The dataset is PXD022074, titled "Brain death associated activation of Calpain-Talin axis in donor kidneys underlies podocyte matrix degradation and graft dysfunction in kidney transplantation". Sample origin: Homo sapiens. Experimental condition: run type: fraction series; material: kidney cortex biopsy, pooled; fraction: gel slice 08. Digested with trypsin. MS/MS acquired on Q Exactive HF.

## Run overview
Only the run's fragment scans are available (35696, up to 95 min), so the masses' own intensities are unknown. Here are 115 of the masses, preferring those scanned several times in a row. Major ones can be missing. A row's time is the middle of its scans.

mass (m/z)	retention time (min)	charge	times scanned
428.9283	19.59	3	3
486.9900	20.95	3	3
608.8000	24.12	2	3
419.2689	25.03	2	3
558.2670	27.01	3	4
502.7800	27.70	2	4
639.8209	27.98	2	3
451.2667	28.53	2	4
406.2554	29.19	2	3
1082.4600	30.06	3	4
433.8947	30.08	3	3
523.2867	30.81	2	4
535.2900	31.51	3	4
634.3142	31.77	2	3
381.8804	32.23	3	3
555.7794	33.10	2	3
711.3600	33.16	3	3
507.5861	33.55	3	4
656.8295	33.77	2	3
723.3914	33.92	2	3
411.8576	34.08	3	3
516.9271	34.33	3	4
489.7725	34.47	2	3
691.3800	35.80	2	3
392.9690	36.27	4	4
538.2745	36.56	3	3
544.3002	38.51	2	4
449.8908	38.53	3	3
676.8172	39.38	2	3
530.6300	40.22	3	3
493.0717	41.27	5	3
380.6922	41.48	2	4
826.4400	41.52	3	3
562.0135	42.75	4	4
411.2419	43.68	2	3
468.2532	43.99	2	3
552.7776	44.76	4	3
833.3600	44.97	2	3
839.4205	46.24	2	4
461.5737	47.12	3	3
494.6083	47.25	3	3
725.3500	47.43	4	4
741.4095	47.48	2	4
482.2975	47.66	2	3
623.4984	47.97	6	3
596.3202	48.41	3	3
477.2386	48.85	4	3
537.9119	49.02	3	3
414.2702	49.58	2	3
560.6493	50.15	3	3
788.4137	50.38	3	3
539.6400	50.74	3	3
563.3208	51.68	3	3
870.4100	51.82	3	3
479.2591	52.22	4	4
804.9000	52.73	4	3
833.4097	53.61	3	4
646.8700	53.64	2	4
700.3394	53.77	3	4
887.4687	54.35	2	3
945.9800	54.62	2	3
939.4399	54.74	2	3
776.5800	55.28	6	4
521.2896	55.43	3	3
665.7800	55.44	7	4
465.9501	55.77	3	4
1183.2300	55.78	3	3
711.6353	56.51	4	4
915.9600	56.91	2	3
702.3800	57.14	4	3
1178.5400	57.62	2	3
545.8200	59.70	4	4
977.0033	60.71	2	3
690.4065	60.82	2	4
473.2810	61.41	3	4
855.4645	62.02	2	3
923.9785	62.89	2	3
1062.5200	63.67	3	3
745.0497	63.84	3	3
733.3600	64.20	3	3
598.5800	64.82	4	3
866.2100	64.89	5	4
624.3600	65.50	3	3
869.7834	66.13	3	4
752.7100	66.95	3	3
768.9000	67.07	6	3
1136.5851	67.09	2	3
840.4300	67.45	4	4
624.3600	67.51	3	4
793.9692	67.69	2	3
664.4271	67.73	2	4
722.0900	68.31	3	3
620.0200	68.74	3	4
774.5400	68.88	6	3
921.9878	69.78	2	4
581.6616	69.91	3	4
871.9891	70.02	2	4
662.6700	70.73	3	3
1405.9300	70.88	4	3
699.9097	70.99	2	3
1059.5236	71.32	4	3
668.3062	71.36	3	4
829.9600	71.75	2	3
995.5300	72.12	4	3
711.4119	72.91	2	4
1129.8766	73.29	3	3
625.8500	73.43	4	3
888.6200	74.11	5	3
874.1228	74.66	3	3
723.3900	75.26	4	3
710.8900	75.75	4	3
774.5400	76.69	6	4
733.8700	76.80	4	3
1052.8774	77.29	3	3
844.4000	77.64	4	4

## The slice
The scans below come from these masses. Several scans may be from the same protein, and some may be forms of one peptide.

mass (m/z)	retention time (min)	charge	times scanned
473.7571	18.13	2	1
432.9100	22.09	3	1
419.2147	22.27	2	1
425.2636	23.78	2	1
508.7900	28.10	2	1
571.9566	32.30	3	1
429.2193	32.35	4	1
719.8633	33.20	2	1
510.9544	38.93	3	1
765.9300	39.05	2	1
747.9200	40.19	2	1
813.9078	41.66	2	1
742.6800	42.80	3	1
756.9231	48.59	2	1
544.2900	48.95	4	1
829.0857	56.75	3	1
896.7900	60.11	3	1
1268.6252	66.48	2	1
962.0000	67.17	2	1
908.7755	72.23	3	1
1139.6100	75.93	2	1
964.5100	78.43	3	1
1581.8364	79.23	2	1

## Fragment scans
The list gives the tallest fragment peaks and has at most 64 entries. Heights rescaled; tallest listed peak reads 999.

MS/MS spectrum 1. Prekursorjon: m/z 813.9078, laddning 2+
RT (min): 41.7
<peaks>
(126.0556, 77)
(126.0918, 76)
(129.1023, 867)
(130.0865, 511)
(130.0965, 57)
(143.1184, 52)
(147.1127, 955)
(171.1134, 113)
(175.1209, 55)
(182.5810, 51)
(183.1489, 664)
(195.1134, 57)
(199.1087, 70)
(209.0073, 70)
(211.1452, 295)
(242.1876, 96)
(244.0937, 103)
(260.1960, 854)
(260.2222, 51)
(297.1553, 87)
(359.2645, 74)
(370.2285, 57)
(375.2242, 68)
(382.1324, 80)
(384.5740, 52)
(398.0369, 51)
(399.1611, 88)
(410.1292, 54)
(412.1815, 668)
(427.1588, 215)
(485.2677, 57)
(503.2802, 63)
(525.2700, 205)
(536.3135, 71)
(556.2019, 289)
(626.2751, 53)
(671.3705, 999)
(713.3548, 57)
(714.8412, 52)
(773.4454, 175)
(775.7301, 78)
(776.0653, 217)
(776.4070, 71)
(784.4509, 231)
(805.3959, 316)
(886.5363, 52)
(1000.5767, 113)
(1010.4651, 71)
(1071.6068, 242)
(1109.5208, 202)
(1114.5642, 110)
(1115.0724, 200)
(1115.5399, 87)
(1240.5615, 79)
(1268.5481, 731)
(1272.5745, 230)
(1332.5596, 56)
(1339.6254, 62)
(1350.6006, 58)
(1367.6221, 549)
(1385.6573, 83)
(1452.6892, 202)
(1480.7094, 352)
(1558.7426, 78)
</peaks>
Ranked matches:
1. (-17.03)-QSNNEANLREEVLK 99%
Protein: Programmed cell death 6-interacting protein (PDCD6IP, Q8WUM4)
Peaks accounted for: {"y1-H2O": 129.10, "y1-NH3": 130.09, "y1": 147.11, "y2-H2O": 242.19, "internal NE": 244.09, "y2": 260.20, "y3": 359.26, "a4": 399.16, "b4-NH3": 410.13, "b4": 427.16, "y9^2+": 536.31, "b5": 556.20, "b11-NH3^2+": 626.28, "y6": 773.45, "precursor-NH3^2+": 805.40, "y7": 886.54, "y8": 1000.58, "b9": 1010.47, "y9": 1071.61, "a11": 1240.56, "b11": 1268.55, "a12": 1339.63, "b12-NH3": 1350.60, "b12": 1367.62, "b13": 1480.71}
Likely interfering peptide: LPPTTTC(+57.02)QQQKEELLPAQDIK, 3+, precursor 813.43. Ions: b2 211.15, y3 375.22, y4 503.28, y6 671.37, y7 784.45

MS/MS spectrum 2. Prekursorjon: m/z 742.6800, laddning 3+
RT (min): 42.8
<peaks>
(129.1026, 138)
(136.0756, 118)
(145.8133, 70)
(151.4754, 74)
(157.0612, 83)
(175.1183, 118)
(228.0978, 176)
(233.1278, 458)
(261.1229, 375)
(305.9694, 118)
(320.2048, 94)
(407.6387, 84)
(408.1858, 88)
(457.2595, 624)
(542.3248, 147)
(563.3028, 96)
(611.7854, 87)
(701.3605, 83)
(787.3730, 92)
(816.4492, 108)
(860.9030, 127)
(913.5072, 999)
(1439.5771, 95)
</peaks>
Ranked matches:
1. SSAPYFSAEC(+57.02)PDPPKTDLSR selected as M+1 60%
Protein: TBC domain-containing protein kinase-like protein (TBCK, Q8TEA7), if the peptide is right
Peaks accounted for: {"Imm-Y": 136.08, "b2-H2O": 157.06, "y1": 175.12, "b3-H2O": 228.10, "internal PY-CO": 233.13, "internal PY": 261.12, "y8^2+": 457.26, "y10^2+": 563.30, "y7": 816.45, "y8": 913.51}

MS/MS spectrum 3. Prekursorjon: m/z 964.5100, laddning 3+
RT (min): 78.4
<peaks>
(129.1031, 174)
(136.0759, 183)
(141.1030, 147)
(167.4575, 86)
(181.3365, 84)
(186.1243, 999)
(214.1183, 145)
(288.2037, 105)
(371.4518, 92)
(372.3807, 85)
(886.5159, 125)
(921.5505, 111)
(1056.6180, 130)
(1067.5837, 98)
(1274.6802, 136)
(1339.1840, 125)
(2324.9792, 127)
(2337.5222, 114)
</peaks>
Ranked matches:
1. NVEGQDMLYQSLKLTNGIWVLAELR selected as M+1 55%
Protein: AP-1 complex subunit beta-1 (AP1B1, Q10567), if the peptide is right
Peaks accounted for: {"Imm-Y": 136.08, "a2": 186.12, "b2": 214.12, "y2": 288.20, "y7": 886.52, "y9": 1056.62, "y22^2+": 1274.68}

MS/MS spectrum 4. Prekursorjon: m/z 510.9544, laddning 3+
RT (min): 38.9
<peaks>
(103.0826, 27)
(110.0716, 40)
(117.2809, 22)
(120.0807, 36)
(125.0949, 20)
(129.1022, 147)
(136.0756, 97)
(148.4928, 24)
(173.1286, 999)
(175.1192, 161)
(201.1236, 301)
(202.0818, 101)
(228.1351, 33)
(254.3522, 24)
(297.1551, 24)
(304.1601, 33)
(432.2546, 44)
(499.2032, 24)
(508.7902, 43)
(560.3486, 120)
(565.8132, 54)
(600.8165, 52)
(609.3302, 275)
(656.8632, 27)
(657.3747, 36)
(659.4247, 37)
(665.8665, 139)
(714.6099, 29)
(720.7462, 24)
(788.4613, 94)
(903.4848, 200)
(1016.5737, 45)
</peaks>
Ranked matches:
1. SLLSNLDEVKKER 99%
Protein: Programmed cell death 6-interacting protein (PDCD6IP, Q8WUM4)
Peaks accounted for: {"a2": 173.13, "y1": 175.12, "b2": 201.12, "internal SN": 202.08, "internal NL": 228.14, "y2": 304.16, "y3": 432.25, "y8^2+": 508.79, "y4": 560.35, "y9^2+": 565.81, "y10-NH3^2+": 600.82, "y10^2+": 609.33, "y11-H2O^2+": 656.86, "y5": 659.42, "y11^2+": 665.87, "y6": 788.46, "y7": 903.48, "y8": 1016.57}

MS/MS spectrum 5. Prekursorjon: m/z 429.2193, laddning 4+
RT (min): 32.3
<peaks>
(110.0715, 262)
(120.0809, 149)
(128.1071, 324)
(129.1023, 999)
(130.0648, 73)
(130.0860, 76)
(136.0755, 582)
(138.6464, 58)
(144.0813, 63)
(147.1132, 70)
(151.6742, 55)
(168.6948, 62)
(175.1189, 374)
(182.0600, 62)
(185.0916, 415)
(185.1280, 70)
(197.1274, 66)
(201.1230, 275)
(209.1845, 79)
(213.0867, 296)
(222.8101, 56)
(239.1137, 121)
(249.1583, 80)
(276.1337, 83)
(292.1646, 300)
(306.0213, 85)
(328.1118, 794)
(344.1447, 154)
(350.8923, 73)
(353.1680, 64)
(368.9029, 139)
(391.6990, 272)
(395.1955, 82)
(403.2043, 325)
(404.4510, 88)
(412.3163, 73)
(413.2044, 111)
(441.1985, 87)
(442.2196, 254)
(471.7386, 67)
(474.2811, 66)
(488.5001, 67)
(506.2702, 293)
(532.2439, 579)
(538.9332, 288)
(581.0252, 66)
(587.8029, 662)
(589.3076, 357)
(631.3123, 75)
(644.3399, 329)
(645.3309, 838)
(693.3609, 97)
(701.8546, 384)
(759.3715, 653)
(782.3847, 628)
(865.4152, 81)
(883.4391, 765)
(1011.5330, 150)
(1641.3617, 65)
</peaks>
Ranked matches:
1. VPDDIYKTHLENNR 99%
Protein: 26S proteasome non-ATPase regulatory subunit 2 (PSMD2, Q13200)
Peaks accounted for: {"Imm-H": 110.07, "Imm-Y": 136.08, "y1": 175.12, "internal PD-CO": 185.09, "b2": 197.13, "internal PD": 213.09, "internal TH": 239.11, "internal YK": 292.16, "internal PDD": 328.11, "internal DDI": 344.14, "y6^2+": 391.70, "y3": 403.20, "y13^4+": 404.45, "internal PDDI": 441.20, "y7^2+": 442.22, "y8^2+": 506.27, "y4": 532.24, "y13^3+": 538.93, "y9^2+": 587.80, "y10^2+": 644.34, "y5": 645.33, "y11^2+": 701.85, "y12^2+": 759.37, "y6": 782.38, "y7-H2O": 865.42, "y7": 883.44, "y8": 1011.53}

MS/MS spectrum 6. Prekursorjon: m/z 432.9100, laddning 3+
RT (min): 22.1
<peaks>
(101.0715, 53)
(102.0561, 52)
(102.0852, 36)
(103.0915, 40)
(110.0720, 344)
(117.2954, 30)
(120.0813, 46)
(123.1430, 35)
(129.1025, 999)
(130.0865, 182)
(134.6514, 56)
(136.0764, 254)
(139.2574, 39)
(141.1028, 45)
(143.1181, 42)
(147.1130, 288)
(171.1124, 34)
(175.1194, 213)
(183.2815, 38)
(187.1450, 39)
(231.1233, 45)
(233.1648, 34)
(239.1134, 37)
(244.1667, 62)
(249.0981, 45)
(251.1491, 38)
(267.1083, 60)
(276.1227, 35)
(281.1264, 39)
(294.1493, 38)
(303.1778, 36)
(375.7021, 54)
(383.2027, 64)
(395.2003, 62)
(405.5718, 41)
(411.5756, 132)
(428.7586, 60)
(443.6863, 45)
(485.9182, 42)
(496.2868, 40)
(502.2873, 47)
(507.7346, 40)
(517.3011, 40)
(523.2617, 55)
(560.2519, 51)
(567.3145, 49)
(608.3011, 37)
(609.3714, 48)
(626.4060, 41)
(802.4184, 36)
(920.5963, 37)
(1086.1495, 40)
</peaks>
Ranked matches:
1. RPEILKHEM(+15.99)K 99%
Protein: AP-1 complex subunit beta-1 (AP1B1, Q10567)
Peaks accounted for: {"Imm-E": 102.06, "Imm-H": 110.07, "y1-H2O": 129.10, "y1-NH3": 130.09, "y1": 147.11, "y2": 294.15, "b3": 383.20, "internal KHE": 395.20, "precursor-CH4SO^3+": 411.58, "b7-H2O^2+": 428.76, "b4": 496.29, "b8^2+": 502.29, "y4": 560.25, "b5": 609.37}

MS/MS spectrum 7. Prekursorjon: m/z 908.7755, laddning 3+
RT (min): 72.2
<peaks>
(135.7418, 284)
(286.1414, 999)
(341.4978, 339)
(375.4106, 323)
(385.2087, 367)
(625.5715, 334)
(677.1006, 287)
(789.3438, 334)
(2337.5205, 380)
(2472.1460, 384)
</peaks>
Ranked matches:
1. VDAVDLREYVDIC(+57.02)WVDAEEKGNK selected as M+1 50%
Protein: Zinc finger FYVE domain-containing protein 16 (ZFYVE16, Q7Z3T8), if the peptide is right
Peaks accounted for: {"b3": 286.14, "b4": 385.21}

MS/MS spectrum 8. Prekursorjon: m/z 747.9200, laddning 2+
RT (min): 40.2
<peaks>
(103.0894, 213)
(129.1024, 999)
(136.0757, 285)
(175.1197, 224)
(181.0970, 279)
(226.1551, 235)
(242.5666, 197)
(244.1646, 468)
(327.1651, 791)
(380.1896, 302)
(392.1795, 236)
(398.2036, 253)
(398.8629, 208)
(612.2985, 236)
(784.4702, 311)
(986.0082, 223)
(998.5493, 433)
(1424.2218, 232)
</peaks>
Ranked matches:
1. (+42.01)-VGQAVDVVGQAGKPK 40%
Protein: 26S proteasome non-ATPase regulatory subunit 2 (PSMD2, Q13200), if the peptide is right
Peaks accounted for: {"y1-H2O": 129.10, "b2-H2O": 181.10, "y2-H2O": 226.16, "y2": 244.16, "b3": 327.17, "b4-H2O": 380.19, "b4": 398.20, "b6": 612.30, "y8": 784.47, "y10": 998.55}

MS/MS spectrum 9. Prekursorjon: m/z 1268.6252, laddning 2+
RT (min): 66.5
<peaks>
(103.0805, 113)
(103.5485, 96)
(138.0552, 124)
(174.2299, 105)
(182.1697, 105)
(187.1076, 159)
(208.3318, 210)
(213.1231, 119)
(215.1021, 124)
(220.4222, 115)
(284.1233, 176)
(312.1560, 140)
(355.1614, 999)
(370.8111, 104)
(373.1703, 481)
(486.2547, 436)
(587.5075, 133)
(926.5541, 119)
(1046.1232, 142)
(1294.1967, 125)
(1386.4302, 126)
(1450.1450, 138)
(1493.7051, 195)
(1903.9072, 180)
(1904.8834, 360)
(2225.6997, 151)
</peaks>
Ranked matches:
1. DVSALFPDVVNC(+57.02)MQTDNLELKK 60%
Protein: AP-1 complex subunit beta-1 (AP1B1, Q10567), if the peptide is right
Peaks accounted for: {"a2": 187.11, "b2": 215.10, "b3-H2O": 284.12, "internal PDV": 312.16, "b4-H2O": 355.16, "b4": 373.17, "b5": 486.25, "y12": 1493.71, "y16": 1903.91}

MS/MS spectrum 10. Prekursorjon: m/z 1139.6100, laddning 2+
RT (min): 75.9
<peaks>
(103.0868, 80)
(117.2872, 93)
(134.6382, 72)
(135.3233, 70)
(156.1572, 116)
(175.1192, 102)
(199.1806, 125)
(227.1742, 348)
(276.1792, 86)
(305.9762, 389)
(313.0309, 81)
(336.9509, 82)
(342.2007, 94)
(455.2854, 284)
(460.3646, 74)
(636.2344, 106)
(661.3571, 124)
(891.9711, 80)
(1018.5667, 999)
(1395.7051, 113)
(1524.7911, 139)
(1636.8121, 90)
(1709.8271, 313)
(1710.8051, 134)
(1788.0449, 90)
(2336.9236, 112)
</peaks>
Ranked matches:
1. LILDIGQEDYVPFLASTAGVR selected as M+1 85%
Protein: Epithelial sodium channel subunit beta (SCNN1B, P51168)
Peaks accounted for: {"y1": 175.12, "a2": 199.18, "b2": 227.17, "internal ILD": 342.20, "b4": 455.29, "y7": 661.36, "y10": 1018.57, "y13": 1395.71, "y14": 1524.79, "y16": 1709.83}

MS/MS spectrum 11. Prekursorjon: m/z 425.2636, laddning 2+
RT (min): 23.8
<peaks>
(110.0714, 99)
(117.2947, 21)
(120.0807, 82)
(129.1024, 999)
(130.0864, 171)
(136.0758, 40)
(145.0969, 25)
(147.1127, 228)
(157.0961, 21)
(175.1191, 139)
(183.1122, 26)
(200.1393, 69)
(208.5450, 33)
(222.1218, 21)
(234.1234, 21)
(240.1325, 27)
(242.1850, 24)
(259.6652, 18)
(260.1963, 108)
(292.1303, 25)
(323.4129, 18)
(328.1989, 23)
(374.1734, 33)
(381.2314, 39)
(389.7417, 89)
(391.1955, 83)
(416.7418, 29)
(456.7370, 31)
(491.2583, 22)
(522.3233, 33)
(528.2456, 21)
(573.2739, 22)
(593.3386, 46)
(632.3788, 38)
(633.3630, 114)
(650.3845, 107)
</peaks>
Ranked matches:
1. AKQYVLK 99%
Protein: E3 ubiquitin-protein ligase DTX3L (DTX3L, Q8TDB6)
Peaks accounted for: {"y1-H2O": 129.10, "y1-NH3": 130.09, "Imm-Y": 136.08, "y1": 147.11, "b2-NH3": 183.11, "b2": 200.14, "y2-H2O": 242.19, "y2": 260.20, "b3": 328.20, "y6-NH3^2+": 381.23, "y6^2+": 389.74, "internal QYV": 391.20, "precursor-NH3^2+": 416.74, "b4": 491.26, "y4": 522.32, "y5-NH3": 633.36, "y5": 650.38}

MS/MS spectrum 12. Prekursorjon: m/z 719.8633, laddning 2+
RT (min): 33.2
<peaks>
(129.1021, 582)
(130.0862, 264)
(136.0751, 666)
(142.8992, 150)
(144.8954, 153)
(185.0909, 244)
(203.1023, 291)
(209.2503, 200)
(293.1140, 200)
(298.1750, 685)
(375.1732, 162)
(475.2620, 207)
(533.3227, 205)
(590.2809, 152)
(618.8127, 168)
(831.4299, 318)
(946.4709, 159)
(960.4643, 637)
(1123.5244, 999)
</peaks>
Ranked matches:
1. TTIYEIQDDRGK 99%
Protein: Gamma-interferon-inducible protein 16 (IFI16, Q16666)
Peaks accounted for: {"y1-H2O": 129.10, "y1-NH3": 130.09, "Imm-Y": 136.08, "b2-H2O": 185.09, "b2": 203.10, "internal YE": 293.11, "b3-H2O": 298.18, "y4": 475.26, "y5": 590.28, "y10^2+": 618.81, "y7": 831.43, "y8": 960.46, "y9": 1123.52}

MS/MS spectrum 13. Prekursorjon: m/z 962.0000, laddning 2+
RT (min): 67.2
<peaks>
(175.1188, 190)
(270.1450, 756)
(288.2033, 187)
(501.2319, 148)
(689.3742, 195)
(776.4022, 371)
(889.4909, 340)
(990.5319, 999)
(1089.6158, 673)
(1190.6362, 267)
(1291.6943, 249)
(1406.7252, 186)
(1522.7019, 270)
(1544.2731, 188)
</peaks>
Ranked matches:
1. SSLLDDTTVTLSLC(+57.02)QLR selected as M+1 99%
Protein: TBC domain-containing protein kinase-like protein (TBCK, Q8TEA7)
Peaks accounted for: {"y1": 175.12, "b3-H2O": 270.15, "y2": 288.20, "y5": 689.37, "y6": 776.40, "y7": 889.49, "y8": 990.53, "y9": 1089.62, "y10": 1190.64, "y11": 1291.69, "y12": 1406.73}

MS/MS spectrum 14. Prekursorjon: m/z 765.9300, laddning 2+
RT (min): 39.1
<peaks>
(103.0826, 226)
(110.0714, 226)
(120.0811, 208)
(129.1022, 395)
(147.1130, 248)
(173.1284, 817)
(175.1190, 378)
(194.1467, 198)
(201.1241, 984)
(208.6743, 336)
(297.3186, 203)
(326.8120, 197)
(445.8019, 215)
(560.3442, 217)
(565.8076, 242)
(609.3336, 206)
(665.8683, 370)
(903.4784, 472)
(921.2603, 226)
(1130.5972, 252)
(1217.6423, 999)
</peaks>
The same neutral mass as scan 4, in a different charge state and at about the same time. Recurring here: that scan's b2, y1, y4, y7, y9^2+, y10^2+ and y11^2+.
Ranked matches:
1. SLLSNLDEVKKER 99%
Protein: Programmed cell death 6-interacting protein (PDCD6IP, Q8WUM4)
Peaks accounted for: {"a2": 173.13, "y1": 175.12, "b2": 201.12, "y4": 560.34, "y9^2+": 565.81, "y10^2+": 609.33, "y11^2+": 665.87, "y7": 903.48, "y9": 1130.60, "y10": 1217.64}

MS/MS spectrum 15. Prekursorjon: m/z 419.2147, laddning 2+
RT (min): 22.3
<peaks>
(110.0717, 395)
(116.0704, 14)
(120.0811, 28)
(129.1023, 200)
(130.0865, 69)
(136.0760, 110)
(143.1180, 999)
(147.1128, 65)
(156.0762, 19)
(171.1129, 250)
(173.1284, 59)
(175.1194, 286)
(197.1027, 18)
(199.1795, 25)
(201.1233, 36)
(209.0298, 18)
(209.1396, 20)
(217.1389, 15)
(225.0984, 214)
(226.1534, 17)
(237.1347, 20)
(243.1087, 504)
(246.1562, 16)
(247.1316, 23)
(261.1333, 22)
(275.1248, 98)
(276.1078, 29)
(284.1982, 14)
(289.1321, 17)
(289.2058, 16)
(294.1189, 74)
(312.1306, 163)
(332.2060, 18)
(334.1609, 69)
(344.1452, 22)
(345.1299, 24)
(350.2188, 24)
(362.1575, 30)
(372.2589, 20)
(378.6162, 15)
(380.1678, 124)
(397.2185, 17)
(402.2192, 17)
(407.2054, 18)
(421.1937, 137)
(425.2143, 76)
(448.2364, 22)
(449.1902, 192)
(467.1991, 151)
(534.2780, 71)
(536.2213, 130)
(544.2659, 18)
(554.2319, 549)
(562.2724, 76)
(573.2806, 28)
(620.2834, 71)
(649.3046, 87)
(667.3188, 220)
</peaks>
Ranked matches:
1. GLISSHHS 99%
Protein: Exocyst complex component 6B (EXOC6B, Q9Y2D4)
Peaks accounted for: {"Imm-H": 110.07, "a2": 143.12, "b2": 171.11, "internal IS-CO": 173.13, "internal IS": 201.12, "y2-H2O": 225.10, "y2": 243.11, "internal HH-CO": 247.13, "internal HH": 275.12, "b3": 284.20, "internal SSH-H2O": 294.12, "internal SSH": 312.13, "y6^2+": 334.16, "y3-H2O": 362.16, "y3": 380.17, "internal ISSH": 425.21, "y4-H2O": 449.19, "y4": 467.20, "y5-H2O": 536.22, "y5": 554.23, "y6-H2O": 649.30, "y6": 667.32}

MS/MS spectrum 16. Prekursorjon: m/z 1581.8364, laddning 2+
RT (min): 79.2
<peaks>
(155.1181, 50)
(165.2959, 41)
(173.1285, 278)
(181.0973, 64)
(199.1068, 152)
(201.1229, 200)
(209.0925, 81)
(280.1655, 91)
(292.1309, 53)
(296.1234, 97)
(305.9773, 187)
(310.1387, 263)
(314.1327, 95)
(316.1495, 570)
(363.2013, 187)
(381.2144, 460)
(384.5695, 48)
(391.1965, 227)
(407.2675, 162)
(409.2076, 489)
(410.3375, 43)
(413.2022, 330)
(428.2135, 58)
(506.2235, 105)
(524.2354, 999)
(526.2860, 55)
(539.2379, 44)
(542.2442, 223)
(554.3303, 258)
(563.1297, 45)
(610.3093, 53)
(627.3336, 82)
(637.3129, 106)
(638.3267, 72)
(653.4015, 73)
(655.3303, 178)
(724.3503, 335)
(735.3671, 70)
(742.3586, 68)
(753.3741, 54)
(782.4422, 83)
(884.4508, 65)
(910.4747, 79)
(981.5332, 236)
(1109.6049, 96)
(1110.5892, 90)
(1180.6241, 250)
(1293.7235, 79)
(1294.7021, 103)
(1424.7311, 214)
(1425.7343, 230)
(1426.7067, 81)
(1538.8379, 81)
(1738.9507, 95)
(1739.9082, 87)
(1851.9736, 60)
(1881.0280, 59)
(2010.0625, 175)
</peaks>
Ranked matches:
1. EPTVDISPDTVGTLSLIMLAQAQEVFFLK 90%
Protein: Programmed cell death 6-interacting protein (PDCD6IP, Q8WUM4)
Peaks accounted for: {"internal TV-CO": 173.13, "a2": 199.11, "internal TV": 201.12, "b2-H2O": 209.09, "internal PDT-H2O": 296.12, "b3-H2O": 310.14, "internal PDT": 314.13, "internal TVD": 316.15, "y3": 407.27, "b4-H2O": 409.21, "internal PTVD": 413.20, "internal AQEV": 428.21, "b5-H2O": 524.24, "internal PTVDI": 526.29, "b5": 542.24, "y4": 554.33, "a6": 627.33, "b6-H2O": 637.31, "y5": 653.40, "b6": 655.33, "b7-H2O": 724.35, "b7": 742.36, "y6": 782.44, "y8": 981.53, "y9": 1109.60, "y10": 1180.62, "y11": 1293.72, "b14": 1425.73, "b18-H2O": 1851.97}

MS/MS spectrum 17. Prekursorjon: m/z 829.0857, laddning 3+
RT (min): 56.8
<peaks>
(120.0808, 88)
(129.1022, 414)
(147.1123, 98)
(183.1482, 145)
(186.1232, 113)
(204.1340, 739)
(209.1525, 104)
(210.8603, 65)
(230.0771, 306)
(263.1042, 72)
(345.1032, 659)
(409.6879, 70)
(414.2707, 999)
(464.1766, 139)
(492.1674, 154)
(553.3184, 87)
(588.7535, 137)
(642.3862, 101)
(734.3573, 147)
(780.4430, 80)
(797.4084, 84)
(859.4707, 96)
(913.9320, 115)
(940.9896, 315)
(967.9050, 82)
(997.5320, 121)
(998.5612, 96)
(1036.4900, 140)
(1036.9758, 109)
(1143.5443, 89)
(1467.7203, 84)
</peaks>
Ranked matches:
1. DNDFIYHDRVPDLKDLDPIGK 99%
Protein: Programmed cell death 6-interacting protein (PDCD6IP, Q8WUM4)
Peaks accounted for: {"Imm-F": 120.08, "y1-H2O": 129.10, "y1": 147.11, "y2-H2O": 186.12, "y2": 204.13, "b2": 230.08, "internal DF": 263.10, "b3": 345.10, "y4": 414.27, "a4": 464.18, "b4": 492.17, "b9^2+": 588.75, "y6": 642.39, "y15^2+": 859.47, "b15-NH3^2+": 913.93, "y16^2+": 940.99, "y17^2+": 997.53, "b17^2+": 1036.49}

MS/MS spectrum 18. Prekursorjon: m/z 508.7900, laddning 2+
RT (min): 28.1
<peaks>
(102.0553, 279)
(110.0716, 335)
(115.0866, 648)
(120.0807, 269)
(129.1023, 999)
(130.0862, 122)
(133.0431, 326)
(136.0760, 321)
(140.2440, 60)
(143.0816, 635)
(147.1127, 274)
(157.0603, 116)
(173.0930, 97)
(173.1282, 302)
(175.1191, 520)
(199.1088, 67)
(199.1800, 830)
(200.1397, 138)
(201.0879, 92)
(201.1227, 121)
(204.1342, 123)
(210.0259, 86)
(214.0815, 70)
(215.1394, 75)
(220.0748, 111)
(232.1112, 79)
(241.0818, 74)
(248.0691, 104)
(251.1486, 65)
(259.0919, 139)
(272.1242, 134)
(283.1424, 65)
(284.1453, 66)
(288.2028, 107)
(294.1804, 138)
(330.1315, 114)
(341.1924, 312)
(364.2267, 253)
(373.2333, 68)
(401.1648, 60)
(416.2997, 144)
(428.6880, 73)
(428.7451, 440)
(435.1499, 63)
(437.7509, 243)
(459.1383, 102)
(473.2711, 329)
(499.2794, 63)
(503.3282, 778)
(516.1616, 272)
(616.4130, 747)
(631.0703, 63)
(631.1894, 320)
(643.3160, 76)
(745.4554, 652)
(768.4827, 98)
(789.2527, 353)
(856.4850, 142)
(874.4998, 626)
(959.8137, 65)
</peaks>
Ranked matches:
1. AAEELSKLR 99%
Protein: Programmed cell death 6-interacting protein (PDCD6IP, Q8WUM4)
Peaks accounted for: {"Imm-E": 102.06, "a2": 115.09, "b2": 143.08, "internal AE-CO": 173.09, "internal LS-CO": 173.13, "y1": 175.12, "internal AE": 201.09, "internal LS": 201.12, "internal EE-H2O": 241.08, "internal EE": 259.09, "b3": 272.12, "y2": 288.20, "internal AEE": 330.13, "y6-H2O^2+": 364.23, "y6^2+": 373.23, "b4": 401.16, "y3": 416.30, "y7-H2O^2+": 428.75, "y7^2+": 437.75, "y8^2+": 473.27, "y4": 503.33, "y5": 616.41, "y6": 745.46, "y7-H2O": 856.49, "y7": 874.50}

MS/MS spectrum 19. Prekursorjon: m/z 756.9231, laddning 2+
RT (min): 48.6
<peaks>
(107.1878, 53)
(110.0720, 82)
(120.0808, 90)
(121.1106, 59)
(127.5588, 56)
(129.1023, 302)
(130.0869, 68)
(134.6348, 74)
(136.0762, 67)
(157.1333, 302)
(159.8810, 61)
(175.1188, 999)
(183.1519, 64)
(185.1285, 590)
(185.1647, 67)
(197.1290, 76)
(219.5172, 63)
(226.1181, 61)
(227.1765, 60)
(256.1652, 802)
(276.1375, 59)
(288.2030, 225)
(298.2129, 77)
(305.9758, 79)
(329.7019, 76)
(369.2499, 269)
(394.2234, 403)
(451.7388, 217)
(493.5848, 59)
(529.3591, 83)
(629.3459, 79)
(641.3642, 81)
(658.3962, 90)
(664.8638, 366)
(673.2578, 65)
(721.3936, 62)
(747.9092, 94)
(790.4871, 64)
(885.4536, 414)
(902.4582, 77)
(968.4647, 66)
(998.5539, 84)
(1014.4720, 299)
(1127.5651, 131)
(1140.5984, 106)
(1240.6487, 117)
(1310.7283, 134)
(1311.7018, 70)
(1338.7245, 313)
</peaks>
Ranked matches:
1. ALALLEDEERVVR 99%
Protein: Extended synaptotagmin-2 (ESYT2, A0FGR8)
Peaks accounted for: {"a2": 157.13, "y1": 175.12, "b2": 185.13, "internal LL": 227.18, "b3": 256.17, "internal LAL": 298.21, "b4": 369.25, "y6^2+": 394.22, "y7^2+": 451.74, "y4": 529.36, "y10^2+": 629.35, "y5-NH3": 641.36, "y5": 658.40, "y11^2+": 664.86, "y12^2+": 721.39, "precursor-H2O^2+": 747.91, "y7-NH3": 885.45, "y7": 902.46, "y8-NH3": 1014.47, "y9-NH3": 1127.57, "b10": 1140.60, "y10-NH3": 1240.65, "y11-H2O": 1310.73, "y11-NH3": 1311.70, "b12": 1338.72}

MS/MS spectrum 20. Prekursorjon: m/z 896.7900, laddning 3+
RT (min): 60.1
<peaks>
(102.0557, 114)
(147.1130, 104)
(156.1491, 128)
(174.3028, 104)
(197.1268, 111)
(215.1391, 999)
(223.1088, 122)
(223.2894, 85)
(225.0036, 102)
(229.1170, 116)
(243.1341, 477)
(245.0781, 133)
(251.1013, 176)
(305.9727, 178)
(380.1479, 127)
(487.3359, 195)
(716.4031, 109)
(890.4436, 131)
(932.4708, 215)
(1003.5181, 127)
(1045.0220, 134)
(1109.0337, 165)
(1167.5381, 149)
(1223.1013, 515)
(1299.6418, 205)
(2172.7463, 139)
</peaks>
Ranked matches:
1. EILDESLRLLDEEEATDNDLRAK selected as M+1 90%
Protein: Programmed cell death 6-interacting protein (PDCD6IP, Q8WUM4)
Peaks accounted for: {"a1": 102.06, "y1": 147.11, "a2": 215.14, "internal LD": 229.12, "b2": 243.13, "internal DE": 245.08, "y4": 487.34, "y6": 716.40, "precursor-H2O^3+": 890.44, "y8": 932.47, "y9": 1003.52, "y21^2+": 1223.10}

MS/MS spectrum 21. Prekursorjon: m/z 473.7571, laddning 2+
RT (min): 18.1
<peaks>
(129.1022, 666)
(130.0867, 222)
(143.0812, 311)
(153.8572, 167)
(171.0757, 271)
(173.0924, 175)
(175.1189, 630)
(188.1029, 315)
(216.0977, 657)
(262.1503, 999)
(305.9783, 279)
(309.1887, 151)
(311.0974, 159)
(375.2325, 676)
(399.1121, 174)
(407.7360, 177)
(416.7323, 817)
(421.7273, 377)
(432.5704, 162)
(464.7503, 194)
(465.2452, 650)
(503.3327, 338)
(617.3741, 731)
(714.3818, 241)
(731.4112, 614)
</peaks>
Ranked matches:
1. NTNNKISR 99%
Protein: Plasma protease C1 inhibitor (SERPING1, P05155)
Peaks accounted for: {"y1": 175.12, "a2": 188.10, "b2": 216.10, "y2": 262.15, "y5^2+": 309.19, "y3": 375.23, "y7-H2O^2+": 407.74, "y7^2+": 416.73, "precursor-H2O^2+": 464.75, "precursor-NH3^2+": 465.25, "y4": 503.33, "y5": 617.37, "y6-NH3": 714.38, "y6": 731.41}

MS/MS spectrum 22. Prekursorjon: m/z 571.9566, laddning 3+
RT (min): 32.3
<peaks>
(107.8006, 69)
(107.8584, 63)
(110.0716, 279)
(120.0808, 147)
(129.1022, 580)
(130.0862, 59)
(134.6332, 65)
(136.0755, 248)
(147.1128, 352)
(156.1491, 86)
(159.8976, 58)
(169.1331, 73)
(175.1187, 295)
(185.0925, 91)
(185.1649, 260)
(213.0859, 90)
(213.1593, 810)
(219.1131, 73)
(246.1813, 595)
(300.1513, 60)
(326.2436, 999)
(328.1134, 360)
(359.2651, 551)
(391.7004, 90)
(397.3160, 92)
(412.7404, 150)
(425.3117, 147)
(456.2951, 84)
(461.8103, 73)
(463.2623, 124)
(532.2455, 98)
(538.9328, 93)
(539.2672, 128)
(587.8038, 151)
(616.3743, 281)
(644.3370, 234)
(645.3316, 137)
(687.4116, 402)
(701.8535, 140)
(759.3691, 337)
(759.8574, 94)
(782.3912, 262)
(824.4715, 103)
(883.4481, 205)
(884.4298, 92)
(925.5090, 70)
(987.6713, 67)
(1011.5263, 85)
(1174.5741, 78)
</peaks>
Same neutral mass as scan 5, at another charge and at about the same time. Recurring here: that scan's y6^2+, y7, y8, y9^2+, y10^2+, y11^2+, y12^2+ and y13^3+.
Ranked matches:
1. VPDDIYKTHLENNR 99%
Protein: 26S proteasome non-ATPase regulatory subunit 2 (PSMD2, Q13200)
Peaks accounted for: {"Imm-H": 110.07, "Imm-Y": 136.08, "a2": 169.13, "y1": 175.12, "internal PDD": 328.11, "y6^2+": 391.70, "y4": 532.25, "y13^3+": 538.93, "y13^3+ iso1": 539.27, "y9^2+": 587.80, "y10^2+": 644.34, "y5": 645.33, "y11^2+": 701.85, "y12^2+": 759.37, "y6": 782.39, "y7": 883.45, "y8": 1011.53, "y9": 1174.57}

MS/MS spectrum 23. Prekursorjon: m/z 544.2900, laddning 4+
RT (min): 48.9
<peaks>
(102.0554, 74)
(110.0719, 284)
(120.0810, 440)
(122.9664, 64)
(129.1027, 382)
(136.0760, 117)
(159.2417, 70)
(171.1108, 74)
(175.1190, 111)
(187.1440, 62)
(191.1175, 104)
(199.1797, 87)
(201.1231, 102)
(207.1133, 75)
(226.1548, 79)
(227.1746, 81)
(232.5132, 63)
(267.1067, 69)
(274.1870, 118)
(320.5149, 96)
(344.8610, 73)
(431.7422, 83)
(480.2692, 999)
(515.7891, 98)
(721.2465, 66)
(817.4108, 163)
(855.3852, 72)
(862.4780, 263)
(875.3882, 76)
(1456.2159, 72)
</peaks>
Ranked matches:
1. KPFSIEDVEVAPPKAYEVR 90%
Protein: All-trans-retinol dehydrogenase [NAD(+)] ADH1B (ADH1B, P00325)
Peaks accounted for: {"Imm-E": 102.06, "Imm-F": 120.08, "Imm-Y": 136.08, "internal VA": 171.11, "y1": 175.12, "internal SI": 201.12, "b2": 226.15, "y2": 274.19, "y8^3+": 320.51, "y7^2+": 431.74, "y8^2+": 480.27, "y9^2+": 515.79, "b7": 817.41, "y7": 862.48}

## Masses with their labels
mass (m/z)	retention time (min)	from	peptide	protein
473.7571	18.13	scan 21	NTNNKISR	SERPING1
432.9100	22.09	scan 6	RPEILKHEM(+15.99)K	AP1B1
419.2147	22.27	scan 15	GLISSHHS	EXOC6B
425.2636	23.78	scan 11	AKQYVLK	DTX3L
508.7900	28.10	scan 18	AAEELSKLR	PDCD6IP
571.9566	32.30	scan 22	VPDDIYKTHLENNR	PSMD2
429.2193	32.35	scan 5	VPDDIYKTHLENNR	PSMD2
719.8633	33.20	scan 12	TTIYEIQDDRGK	IFI16
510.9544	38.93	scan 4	SLLSNLDEVKKER	PDCD6IP
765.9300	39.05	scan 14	SLLSNLDEVKKER	PDCD6IP
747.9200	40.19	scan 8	(+42.01)-VGQAVDVVGQAGKPK (only a guess)	PSMD2, if the peptide is right
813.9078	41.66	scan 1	(-17.03)-QSNNEANLREEVLK	PDCD6IP
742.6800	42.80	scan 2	SSAPYFSAEC(+57.02)PDPPKTDLSR selected as M+1 (uncertain)	TBCK, if the peptide is right
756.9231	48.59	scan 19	ALALLEDEERVVR	ESYT2
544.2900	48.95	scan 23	KPFSIEDVEVAPPKAYEVR	ADH1B
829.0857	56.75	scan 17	DNDFIYHDRVPDLKDLDPIGK	PDCD6IP
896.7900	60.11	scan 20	EILDESLRLLDEEEATDNDLRAK selected as M+1	PDCD6IP
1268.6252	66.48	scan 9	DVSALFPDVVNC(+57.02)MQTDNLELKK (uncertain)	AP1B1, if the peptide is right
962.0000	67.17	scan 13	SSLLDDTTVTLSLC(+57.02)QLR selected as M+1	TBCK
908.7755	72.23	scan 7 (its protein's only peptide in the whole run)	VDAVDLREYVDIC(+57.02)WVDAEEKGNK selected as M+1 (uncertain)	ZFYVE16, if the peptide is right (rests on one peptide)
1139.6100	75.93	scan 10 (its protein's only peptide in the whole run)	LILDIGQEDYVPFLASTAGVR selected as M+1	SCNN1B (rests on one peptide)
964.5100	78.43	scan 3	NVEGQDMLYQSLKLTNGIWVLAELR selected as M+1 (uncertain)	AP1B1, if the peptide is right
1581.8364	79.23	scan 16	EPTVDISPDTVGTLSLIMLAQAQEVFFLK	PDCD6IP

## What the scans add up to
- Scans 1, 4, 14, 16, 17, 18 and 20: 6 peptides of Programmed cell death 6-interacting protein (PDCD6IP, Q8WUM4). These scans cover residues 42-50, 174-202, 314-334, 449-471, 554-566 and 641-654 of its 868 residues.